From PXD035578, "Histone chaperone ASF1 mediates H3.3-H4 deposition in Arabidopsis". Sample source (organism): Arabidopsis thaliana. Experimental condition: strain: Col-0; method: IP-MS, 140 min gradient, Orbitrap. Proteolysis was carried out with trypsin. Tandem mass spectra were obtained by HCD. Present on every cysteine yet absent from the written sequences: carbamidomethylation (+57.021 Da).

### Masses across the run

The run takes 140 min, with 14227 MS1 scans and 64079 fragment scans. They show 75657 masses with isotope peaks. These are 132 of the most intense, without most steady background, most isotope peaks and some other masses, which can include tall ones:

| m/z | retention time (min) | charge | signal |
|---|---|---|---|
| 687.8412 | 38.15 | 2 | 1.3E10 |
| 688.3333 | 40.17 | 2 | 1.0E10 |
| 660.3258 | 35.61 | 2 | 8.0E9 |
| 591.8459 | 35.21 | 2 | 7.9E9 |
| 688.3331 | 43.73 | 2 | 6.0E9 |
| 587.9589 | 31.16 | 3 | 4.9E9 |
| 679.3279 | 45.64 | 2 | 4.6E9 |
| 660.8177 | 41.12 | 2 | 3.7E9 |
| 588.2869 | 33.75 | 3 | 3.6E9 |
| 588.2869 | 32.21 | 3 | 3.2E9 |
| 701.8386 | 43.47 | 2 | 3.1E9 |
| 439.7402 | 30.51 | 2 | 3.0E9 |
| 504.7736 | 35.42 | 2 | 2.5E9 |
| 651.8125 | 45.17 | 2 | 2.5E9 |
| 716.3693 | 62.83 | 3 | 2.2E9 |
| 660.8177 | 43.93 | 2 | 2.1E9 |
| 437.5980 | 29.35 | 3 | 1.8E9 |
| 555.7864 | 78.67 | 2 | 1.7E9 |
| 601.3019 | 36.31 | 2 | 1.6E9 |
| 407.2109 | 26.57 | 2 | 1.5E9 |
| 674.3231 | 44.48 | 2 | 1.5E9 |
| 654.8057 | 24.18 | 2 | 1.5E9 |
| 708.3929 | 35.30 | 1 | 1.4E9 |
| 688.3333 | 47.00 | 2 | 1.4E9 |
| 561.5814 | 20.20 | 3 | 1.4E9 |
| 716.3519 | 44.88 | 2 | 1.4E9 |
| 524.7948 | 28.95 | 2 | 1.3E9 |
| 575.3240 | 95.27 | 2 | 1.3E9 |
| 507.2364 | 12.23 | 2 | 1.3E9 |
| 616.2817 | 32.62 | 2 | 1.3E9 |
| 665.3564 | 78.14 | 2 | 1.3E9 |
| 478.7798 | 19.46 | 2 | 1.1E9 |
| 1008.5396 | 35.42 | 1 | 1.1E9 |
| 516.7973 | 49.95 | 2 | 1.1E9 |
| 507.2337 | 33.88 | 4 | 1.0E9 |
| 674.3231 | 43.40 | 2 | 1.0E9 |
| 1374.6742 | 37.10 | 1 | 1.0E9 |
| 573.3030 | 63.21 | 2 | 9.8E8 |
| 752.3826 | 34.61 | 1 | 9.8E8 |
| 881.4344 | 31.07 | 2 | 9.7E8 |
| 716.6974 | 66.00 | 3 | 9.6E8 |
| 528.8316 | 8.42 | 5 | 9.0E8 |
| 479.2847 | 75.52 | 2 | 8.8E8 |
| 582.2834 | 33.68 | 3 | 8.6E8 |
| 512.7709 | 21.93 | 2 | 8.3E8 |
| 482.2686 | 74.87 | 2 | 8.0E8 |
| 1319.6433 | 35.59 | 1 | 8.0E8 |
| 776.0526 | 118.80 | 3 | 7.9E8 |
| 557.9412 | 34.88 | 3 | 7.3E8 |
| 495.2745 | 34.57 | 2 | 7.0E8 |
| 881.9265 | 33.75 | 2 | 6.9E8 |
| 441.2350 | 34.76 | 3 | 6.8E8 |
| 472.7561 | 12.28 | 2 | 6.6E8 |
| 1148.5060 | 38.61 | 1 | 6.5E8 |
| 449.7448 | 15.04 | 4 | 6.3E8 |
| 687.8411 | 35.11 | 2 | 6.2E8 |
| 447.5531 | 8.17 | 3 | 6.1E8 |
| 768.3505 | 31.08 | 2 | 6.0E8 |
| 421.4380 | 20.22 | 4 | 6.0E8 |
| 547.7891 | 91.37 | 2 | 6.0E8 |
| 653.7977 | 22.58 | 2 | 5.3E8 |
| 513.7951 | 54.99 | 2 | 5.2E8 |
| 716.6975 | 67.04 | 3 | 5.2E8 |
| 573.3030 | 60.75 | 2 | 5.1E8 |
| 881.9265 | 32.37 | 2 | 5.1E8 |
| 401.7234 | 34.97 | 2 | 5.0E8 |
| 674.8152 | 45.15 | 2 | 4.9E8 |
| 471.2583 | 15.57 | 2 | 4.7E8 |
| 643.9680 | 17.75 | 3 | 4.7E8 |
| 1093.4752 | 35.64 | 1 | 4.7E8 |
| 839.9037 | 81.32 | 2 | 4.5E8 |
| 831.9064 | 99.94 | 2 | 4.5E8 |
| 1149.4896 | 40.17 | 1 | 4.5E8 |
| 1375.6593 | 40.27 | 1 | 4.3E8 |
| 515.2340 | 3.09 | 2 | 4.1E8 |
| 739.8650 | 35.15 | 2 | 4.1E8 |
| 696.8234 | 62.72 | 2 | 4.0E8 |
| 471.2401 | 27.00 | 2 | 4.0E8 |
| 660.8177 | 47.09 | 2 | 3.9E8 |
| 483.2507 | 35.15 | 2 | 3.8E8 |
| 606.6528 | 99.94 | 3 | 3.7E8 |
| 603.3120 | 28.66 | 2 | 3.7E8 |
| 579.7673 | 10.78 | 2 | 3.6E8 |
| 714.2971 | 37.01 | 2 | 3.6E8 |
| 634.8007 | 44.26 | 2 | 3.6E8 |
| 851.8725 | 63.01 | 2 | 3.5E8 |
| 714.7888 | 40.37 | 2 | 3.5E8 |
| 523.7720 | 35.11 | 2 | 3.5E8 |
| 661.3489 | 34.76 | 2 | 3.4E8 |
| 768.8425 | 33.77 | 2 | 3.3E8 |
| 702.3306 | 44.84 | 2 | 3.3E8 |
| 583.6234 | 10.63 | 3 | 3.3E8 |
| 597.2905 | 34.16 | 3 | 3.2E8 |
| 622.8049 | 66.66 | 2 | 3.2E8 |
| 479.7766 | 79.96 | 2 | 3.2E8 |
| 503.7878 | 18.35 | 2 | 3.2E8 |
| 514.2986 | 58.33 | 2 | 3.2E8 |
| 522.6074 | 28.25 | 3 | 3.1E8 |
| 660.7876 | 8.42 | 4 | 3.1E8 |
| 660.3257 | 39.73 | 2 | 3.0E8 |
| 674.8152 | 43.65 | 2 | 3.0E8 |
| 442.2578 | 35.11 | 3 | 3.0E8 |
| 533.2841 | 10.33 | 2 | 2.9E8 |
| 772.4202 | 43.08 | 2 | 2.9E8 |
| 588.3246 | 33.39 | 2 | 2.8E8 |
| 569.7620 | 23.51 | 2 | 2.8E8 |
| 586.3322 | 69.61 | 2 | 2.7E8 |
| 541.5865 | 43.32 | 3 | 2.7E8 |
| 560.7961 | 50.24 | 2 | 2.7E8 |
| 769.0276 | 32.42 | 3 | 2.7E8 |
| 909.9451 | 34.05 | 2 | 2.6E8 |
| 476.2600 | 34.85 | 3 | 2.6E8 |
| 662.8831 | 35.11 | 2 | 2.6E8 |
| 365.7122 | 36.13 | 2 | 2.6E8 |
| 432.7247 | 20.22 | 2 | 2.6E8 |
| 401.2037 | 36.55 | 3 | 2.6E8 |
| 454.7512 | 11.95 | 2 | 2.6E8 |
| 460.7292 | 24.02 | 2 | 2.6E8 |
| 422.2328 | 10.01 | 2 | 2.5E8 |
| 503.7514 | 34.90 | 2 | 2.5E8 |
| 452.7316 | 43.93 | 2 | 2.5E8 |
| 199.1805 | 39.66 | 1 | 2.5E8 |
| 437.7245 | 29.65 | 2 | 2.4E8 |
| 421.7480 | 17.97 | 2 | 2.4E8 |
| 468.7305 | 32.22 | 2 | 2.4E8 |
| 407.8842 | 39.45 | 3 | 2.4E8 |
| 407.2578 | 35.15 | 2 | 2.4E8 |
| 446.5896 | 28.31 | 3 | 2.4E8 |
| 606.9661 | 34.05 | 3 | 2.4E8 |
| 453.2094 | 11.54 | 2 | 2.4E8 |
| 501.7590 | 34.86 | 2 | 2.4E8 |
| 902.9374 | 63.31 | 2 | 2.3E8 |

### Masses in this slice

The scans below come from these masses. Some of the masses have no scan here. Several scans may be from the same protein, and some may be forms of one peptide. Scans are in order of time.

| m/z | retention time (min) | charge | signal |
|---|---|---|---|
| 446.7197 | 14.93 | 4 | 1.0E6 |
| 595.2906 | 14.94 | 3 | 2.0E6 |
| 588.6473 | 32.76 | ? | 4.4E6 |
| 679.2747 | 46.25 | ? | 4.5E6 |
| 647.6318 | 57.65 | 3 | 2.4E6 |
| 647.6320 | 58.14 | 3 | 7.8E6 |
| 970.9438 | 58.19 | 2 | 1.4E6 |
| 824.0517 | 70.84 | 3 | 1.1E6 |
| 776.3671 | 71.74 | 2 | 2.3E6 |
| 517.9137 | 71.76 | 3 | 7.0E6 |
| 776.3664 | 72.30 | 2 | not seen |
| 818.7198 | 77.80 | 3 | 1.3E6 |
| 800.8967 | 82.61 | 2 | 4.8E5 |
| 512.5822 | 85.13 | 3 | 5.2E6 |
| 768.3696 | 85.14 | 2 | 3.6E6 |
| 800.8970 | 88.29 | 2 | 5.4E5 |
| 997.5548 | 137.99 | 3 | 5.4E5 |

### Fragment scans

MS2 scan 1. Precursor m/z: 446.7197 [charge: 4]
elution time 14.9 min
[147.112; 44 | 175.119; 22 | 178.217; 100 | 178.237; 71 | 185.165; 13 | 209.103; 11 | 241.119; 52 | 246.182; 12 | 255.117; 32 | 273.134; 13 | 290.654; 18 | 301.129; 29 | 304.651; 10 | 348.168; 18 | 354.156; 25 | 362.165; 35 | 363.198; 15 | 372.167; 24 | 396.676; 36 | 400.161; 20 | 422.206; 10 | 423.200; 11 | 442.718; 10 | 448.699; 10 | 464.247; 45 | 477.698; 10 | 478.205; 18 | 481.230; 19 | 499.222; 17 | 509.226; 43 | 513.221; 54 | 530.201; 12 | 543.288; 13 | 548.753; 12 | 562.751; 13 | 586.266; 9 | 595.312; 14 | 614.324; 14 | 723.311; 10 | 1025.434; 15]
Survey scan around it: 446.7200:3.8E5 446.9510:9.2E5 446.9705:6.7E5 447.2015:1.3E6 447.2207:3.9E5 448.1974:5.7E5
Ion assignments:
  175.119 y1 +R
  363.198 y3 +TS
  464.247 y4 +T
  448.699 b8²⁺
  1025.434 b9 +E
  513.221 b9²⁺
  562.751 b10²⁺ +V
Best match: AGESEHREEVPVTTSR
Match confidence: 0.90
Protein: RNA-binding KH domain-containing protein RCF3 (RCF3, Q8W4B1)

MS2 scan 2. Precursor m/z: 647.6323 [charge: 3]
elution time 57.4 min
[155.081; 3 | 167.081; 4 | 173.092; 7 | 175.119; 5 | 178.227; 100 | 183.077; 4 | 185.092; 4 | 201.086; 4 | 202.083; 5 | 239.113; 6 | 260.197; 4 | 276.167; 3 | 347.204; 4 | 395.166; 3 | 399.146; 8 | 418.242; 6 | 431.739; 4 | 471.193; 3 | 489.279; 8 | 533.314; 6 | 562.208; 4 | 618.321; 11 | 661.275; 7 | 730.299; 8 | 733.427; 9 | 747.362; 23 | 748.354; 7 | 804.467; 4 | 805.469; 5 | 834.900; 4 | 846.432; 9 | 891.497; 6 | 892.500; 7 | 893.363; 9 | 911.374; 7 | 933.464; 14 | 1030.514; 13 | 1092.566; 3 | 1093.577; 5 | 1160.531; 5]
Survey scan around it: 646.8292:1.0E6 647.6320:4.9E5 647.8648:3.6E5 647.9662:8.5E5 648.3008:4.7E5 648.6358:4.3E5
Ion assignments:
  175.119 y1 +R
  276.167 y2 +T
  347.204 y3 +A
  418.242 y4 +A
  489.279 y5 +A
  618.321 y6 +E
  747.362 y7 +E
  846.432 y8 +V
  933.464 y9 +S
  1030.514 y10 +P
  239.113 b2 +TH
  399.146 b3 +C
  562.208 b4 +Y
  661.275 b5 +V
  911.374 b7 +SY
  730.299 b6-H2O
  893.363 b7-H2O
  155.081 AT-H2O internal
  167.081 PS-H2O internal
  173.092 AT internal
  185.092 PS internal
Best match: THCYVSYPSVEEAAATR
Match confidence: 0.99
Protein: SAP domain-containing protein (AXX17_At4g45060, A0A178V0X9)
Probably mixed in: EASNSASLCILK, 2+, precursor 646.83. Ions: b2 201.086, y2 260.197, y4 533.314, y6 733.427, y7 804.467, y8 891.497, y10 1092.566

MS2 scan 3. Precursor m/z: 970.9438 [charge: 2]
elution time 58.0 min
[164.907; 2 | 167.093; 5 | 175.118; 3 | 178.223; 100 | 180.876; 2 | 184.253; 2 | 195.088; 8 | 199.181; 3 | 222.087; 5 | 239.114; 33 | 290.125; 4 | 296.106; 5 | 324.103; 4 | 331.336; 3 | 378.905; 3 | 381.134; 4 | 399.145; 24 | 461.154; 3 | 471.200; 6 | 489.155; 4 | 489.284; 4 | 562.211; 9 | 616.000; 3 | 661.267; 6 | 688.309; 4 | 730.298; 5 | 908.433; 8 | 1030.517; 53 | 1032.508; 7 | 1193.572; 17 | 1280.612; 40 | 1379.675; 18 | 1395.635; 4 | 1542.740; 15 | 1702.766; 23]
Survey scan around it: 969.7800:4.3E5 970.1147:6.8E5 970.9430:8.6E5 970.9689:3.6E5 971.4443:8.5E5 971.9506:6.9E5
Same neutral mass as scan 2, in a different charge state. Recurring here: scan 2's b2, b3, b4, b5, y1, y5 and y10.
Ion assignments:
  175.118 y1 +R
  489.284 y5
  1030.517 y10
  1193.572 y11 +Y
  1280.612 y12 +S
  1379.675 y13 +V
  1542.740 y14 +Y
  1702.766 y15 +C
  239.114 b2 +TH
  399.145 b3 +C
  562.211 b4 +Y
  661.267 b5 +V
  381.134 b3-H2O
  730.298 b6-H2O
  296.106 CY-CO internal
  324.103 CY internal
Best match: THCYVSYPSVEEAAATR
Match confidence: 0.99
Protein: SAP domain-containing protein (AXX17_At4g45060, A0A178V0X9)

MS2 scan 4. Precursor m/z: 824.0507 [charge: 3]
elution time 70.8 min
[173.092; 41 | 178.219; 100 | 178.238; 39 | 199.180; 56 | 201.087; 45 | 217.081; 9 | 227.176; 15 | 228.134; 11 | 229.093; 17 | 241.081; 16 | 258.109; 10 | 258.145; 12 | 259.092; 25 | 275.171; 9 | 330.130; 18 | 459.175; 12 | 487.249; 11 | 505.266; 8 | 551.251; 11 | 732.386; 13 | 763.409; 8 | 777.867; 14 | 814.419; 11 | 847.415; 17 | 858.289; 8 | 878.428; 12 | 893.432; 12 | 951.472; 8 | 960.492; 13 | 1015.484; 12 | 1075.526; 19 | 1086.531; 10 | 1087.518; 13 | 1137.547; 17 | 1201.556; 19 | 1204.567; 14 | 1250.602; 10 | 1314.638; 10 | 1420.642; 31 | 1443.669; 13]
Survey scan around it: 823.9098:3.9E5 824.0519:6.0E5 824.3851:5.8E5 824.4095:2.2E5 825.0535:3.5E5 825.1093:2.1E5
Ion assignments:
  275.171 y2 +QK
  551.251 y4 +M[Oxidation]E
  763.409 y6 +IV
  878.428 y7 +D
  1015.484 y8 +H
  1086.531 y9 +A
  1201.556 y10 +D
  1314.638 y11 +I
  1443.669 y12 +E
  201.087 b2 +AE
  330.130 b3 +E
  459.175 b4 +E
  258.145 y2-NH3
  487.249 y4-CH4SO
  777.867 y13-NH3²⁺
  173.092 a2
Best match: AEEELNNVQEIDAHDIVM[Oxidation]EQK
Match confidence: 0.99
Protein: Nucleolar complex-associated protein 2 (NOC2, Q9ZPV5)

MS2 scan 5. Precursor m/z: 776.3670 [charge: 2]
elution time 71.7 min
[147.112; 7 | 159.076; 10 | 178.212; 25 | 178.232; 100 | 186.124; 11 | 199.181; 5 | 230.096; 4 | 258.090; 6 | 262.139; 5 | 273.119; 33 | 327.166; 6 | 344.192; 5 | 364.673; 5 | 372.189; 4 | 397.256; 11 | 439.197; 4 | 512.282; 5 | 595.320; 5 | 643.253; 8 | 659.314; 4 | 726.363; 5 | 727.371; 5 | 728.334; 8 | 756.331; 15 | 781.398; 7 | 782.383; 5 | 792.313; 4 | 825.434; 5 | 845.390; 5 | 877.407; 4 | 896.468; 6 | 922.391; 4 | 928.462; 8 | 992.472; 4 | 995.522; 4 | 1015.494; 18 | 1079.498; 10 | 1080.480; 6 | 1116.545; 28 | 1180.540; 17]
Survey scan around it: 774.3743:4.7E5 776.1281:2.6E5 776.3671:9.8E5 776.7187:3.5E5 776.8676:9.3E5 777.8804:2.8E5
Ion assignments:
  147.112 y1 +K
  397.256 y3 +HI
  512.282 y4 +D
  659.314 y5 +M[Oxidation]
  845.390 y6 +W
  992.472 y7 +F
  1079.498 y8 +S
  1180.540 y9 +T
  159.076 b2 +TG
  273.119 b3 +N
  372.189 b4 +V
  595.320 y5-CH4SO
  781.398 y6-CH4SO
  928.462 y7-CH4SO
  1015.494 y8-CH4SO
  1116.545 y9-CH4SO
  344.192 a4
Best match: TGNVTSFWM[Oxidation]DHIK
Match confidence: 0.99
Protein: SAP domain-containing protein (AXX17_At4g45060, A0A178V0X9)

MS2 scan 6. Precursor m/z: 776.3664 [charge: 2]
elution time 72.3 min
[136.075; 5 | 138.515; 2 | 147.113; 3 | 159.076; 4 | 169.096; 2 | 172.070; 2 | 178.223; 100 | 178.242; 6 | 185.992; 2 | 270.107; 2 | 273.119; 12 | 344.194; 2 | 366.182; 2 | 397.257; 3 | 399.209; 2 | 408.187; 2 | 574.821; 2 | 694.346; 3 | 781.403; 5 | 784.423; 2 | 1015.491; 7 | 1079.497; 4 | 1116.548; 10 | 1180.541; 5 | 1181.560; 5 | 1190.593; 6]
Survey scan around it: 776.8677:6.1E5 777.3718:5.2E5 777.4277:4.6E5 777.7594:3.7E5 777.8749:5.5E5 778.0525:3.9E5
Same precursor as scan 5. The peaks in common include scan 5's b2, b3, y1, y3, y8 and y9.
Ion assignments:
  147.113 y1 +K
  397.257 y3 +HI
  1079.497 y8
  1180.541 y9 +T
  159.076 b2 +TG
  273.119 b3 +N
  781.403 y6-CH4SO
  1116.548 y9-CH4SO
Best match: TGNVTSFWM[Oxidation]DHIK
Match confidence: 0.90
Protein: SAP domain-containing protein (AXX17_At4g45060, A0A178V0X9)

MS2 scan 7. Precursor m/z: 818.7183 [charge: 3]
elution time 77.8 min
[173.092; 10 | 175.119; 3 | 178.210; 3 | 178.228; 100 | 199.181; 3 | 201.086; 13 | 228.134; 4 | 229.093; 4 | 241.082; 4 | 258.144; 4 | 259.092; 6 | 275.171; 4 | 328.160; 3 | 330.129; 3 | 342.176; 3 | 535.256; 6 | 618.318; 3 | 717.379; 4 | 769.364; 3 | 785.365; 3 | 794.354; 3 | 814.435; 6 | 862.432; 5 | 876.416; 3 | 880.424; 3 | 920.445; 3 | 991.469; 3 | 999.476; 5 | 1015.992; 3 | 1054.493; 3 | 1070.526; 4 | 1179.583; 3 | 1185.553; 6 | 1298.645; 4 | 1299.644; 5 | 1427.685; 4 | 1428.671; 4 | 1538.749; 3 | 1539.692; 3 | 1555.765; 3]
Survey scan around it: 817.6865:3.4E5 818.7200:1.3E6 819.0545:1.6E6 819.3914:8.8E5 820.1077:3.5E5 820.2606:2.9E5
Against scan 4, this peptide measures about 16.00 Da lighter. Shared peaks include that scan's b2, b3 and y2. Shifted by that mass: scan 4's y4 to 535.256, y7 to 862.432, y9 to 1070.526, y10 to 1185.553, y11 to 1298.645.
Ion assignments:
  275.171 y2 +QK
  535.256 y4 +ME
  862.432 y7 +DIV
  1070.526 y9 +AH
  1185.553 y10 +D
  1298.645 y11 +I
  1427.685 y12 +E
  201.086 b2 +AE
  330.129 b3 +E
  258.144 y2-NH3
  769.364 y13-H2O²⁺
  876.416 y15-NH3²⁺
  1054.493 y18-NH3²⁺
  173.092 a2
  328.160 NNV internal
  342.176 LNN internal
  1299.644 y11 iso1
Best match: AEEELNNVQEIDAHDIVMEQK
Match confidence: 0.99
Protein: Nucleolar complex-associated protein 2 (NOC2, Q9ZPV5)

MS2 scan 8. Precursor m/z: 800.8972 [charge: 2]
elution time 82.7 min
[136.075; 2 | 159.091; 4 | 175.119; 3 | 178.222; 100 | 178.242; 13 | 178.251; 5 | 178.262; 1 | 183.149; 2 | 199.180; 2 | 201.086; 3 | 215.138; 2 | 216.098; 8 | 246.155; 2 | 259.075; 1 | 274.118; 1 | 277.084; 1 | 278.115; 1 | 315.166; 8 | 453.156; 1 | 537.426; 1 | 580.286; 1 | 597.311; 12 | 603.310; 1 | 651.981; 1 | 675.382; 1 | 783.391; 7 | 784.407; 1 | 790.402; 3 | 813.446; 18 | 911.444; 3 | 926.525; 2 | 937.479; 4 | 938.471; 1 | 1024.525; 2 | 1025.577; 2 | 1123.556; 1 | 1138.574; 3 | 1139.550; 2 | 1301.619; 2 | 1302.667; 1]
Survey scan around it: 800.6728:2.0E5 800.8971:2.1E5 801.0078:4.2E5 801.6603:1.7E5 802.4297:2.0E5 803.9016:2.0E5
Ion assignments:
  175.119 y1 +R
  597.311 y6
  783.391 y7 +W
  911.444 y8 +Q
  1024.525 y9 +L
  1138.574 y10 +N
  1301.619 y11 +Y
  201.086 b2 +EA
  580.286 y6-NH3
  136.075 imm. Y
  159.091 imm. W
Best match: EAVYNLQWPPNGGR
Match confidence: 0.99
Protein: SAP domain-containing protein (AXX17_At4g45060, A0A178V0X9)

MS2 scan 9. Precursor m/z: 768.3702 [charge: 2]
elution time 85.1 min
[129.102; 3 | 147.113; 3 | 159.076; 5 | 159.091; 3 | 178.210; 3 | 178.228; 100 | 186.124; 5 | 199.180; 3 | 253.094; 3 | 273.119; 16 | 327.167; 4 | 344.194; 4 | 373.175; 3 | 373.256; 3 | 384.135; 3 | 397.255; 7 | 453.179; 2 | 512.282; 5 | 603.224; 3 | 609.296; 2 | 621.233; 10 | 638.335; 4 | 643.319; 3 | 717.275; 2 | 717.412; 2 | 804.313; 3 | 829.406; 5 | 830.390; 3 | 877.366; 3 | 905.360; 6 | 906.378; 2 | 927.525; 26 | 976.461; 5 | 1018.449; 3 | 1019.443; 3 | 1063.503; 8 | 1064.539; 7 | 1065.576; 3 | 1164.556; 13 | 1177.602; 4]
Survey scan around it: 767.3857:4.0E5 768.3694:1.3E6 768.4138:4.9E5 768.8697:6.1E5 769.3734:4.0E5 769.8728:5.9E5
Against scan 6, this peptide measures about 15.99 Da lighter. Shared peaks include that scan's b2, b3, y1 and y3. Moved by the same mass: scan 6's y8 to 1063.503, y9 to 1164.556.
Ion assignments:
  147.113 y1 +K
  397.255 y3 +HI
  512.282 y4 +D
  643.319 y5 +M
  829.406 y6 +W
  976.461 y7 +F
  1063.503 y8 +S
  1164.556 y9 +T
  159.076 b2 +TG
  273.119 b3 +N
  129.102 y1-H2O
  384.135 MDH internal
  159.091 imm. W
Best match: TGNVTSFWMDHIK
Match confidence: 0.99
Protein: SAP domain-containing protein (AXX17_At4g45060, A0A178V0X9)

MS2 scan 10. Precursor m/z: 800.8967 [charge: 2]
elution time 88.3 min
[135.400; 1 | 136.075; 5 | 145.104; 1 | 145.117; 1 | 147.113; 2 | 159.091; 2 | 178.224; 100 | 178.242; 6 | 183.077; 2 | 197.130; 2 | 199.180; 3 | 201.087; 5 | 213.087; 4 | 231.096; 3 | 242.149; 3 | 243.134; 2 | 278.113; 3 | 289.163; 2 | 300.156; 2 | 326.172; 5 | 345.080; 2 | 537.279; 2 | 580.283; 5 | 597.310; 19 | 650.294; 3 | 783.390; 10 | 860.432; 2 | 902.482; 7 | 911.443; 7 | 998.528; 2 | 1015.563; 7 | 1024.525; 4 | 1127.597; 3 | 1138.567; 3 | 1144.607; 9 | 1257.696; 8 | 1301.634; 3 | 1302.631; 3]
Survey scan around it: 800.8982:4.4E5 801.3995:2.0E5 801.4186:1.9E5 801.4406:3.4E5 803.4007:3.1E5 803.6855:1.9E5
The same precursor as scan 8, but 6 min later. Shared peaks include scan 8's b2, y6, y7, y8, y9, y10 and y11.
Ion assignments:
  289.163 y3 +GGR
  597.310 y6 +PPN
  783.390 y7 +W
  911.443 y8 +Q
  1024.525 y9 +L
  1138.567 y10 +N
  1301.634 y11 +Y
  201.087 b2 +EA
  300.156 b3 +V
  580.283 y6-NH3
  183.077 b2-H2O
  136.075 imm. Y
  159.091 imm. W
  1302.631 y11 iso1
Best match: EAVYNLQWPPNGGR
Match confidence: 0.99
Protein: SAP domain-containing protein (AXX17_At4g45060, A0A178V0X9)

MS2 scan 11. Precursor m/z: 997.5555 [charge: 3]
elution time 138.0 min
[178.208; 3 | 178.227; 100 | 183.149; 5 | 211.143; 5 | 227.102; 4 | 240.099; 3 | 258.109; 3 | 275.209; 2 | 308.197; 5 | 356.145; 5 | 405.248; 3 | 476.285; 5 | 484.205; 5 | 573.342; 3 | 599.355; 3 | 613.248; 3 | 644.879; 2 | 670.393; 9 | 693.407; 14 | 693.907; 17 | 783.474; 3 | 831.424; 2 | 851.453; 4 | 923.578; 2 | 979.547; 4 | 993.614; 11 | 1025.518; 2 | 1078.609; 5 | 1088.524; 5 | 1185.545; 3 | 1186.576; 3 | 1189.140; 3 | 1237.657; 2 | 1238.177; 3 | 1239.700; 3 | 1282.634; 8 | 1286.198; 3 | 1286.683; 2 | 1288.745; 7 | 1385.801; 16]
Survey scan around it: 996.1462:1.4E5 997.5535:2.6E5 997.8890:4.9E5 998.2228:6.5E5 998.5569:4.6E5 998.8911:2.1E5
Ion assignments:
  275.209 y2 +KK
  979.547 y8
  1078.609 y9 +V
  1288.745 y11 +PI
  644.879 y11²⁺
  1385.801 y12 +P
  693.407 y12²⁺
  211.143 b2 +LP
  993.614 b10
  405.248 y3-NH3
  183.149 a2
  308.197 PLP internal
  356.145 PEE internal
  476.285 PPPIA internal
  484.205 PEEQ internal
  573.342 PPPPIA internal
  599.355 PLPPPP internal
  613.248 PEEQE internal
  693.907 y12²⁺ iso1
Best match: LPLPPPPPIAPEEQEPPIVTLDDLFKK
Match confidence: 0.90
Protein: SAP domain-containing protein (AXX17_At4g45060, A0A178V0X9)

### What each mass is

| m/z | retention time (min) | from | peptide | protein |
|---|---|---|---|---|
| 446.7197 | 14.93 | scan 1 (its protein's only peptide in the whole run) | AGESEHREEVPVTTSR | RCF3 (rests on one peptide) |
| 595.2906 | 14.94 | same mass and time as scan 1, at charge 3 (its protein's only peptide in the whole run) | AGESEHREEVPVTTSR | RCF3 (rests on one peptide) |
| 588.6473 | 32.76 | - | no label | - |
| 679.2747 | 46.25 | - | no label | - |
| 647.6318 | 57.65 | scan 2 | THCYVSYPSVEEAAATR | SAP domain-containing protein (A0A178V0X9) |
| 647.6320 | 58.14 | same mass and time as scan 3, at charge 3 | THCYVSYPSVEEAAATR | SAP domain-containing protein (A0A178V0X9) |
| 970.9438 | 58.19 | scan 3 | THCYVSYPSVEEAAATR | SAP domain-containing protein (A0A178V0X9) |
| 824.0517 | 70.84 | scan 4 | AEEELNNVQEIDAHDIVM[Oxidation]EQK | NOC2 |
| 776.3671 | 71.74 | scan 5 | TGNVTSFWM[Oxidation]DHIK | SAP domain-containing protein (A0A178V0X9) |
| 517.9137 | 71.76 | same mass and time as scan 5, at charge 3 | TGNVTSFWM[Oxidation]DHIK | SAP domain-containing protein (A0A178V0X9) |
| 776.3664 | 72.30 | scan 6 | TGNVTSFWM[Oxidation]DHIK | SAP domain-containing protein (A0A178V0X9) |
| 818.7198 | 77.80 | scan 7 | AEEELNNVQEIDAHDIVMEQK | NOC2 |
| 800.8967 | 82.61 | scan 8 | EAVYNLQWPPNGGR | SAP domain-containing protein (A0A178V0X9) |
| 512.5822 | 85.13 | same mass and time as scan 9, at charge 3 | TGNVTSFWMDHIK | SAP domain-containing protein (A0A178V0X9) |
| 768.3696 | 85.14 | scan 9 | TGNVTSFWMDHIK | SAP domain-containing protein (A0A178V0X9) |
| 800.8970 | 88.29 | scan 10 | EAVYNLQWPPNGGR | SAP domain-containing protein (A0A178V0X9) |
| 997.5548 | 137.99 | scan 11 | LPLPPPPPIAPEEQEPPIVTLDDLFKK | SAP domain-containing protein (A0A178V0X9) |

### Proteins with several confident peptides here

- Scans 2, 3, 5, 6, 8, 9, 10 and 11: 4 peptides of SAP domain-containing protein (AXX17_At4g45060, A0A178V0X9). These scans cover residues 480-523 and 582-608 of its 635 residues.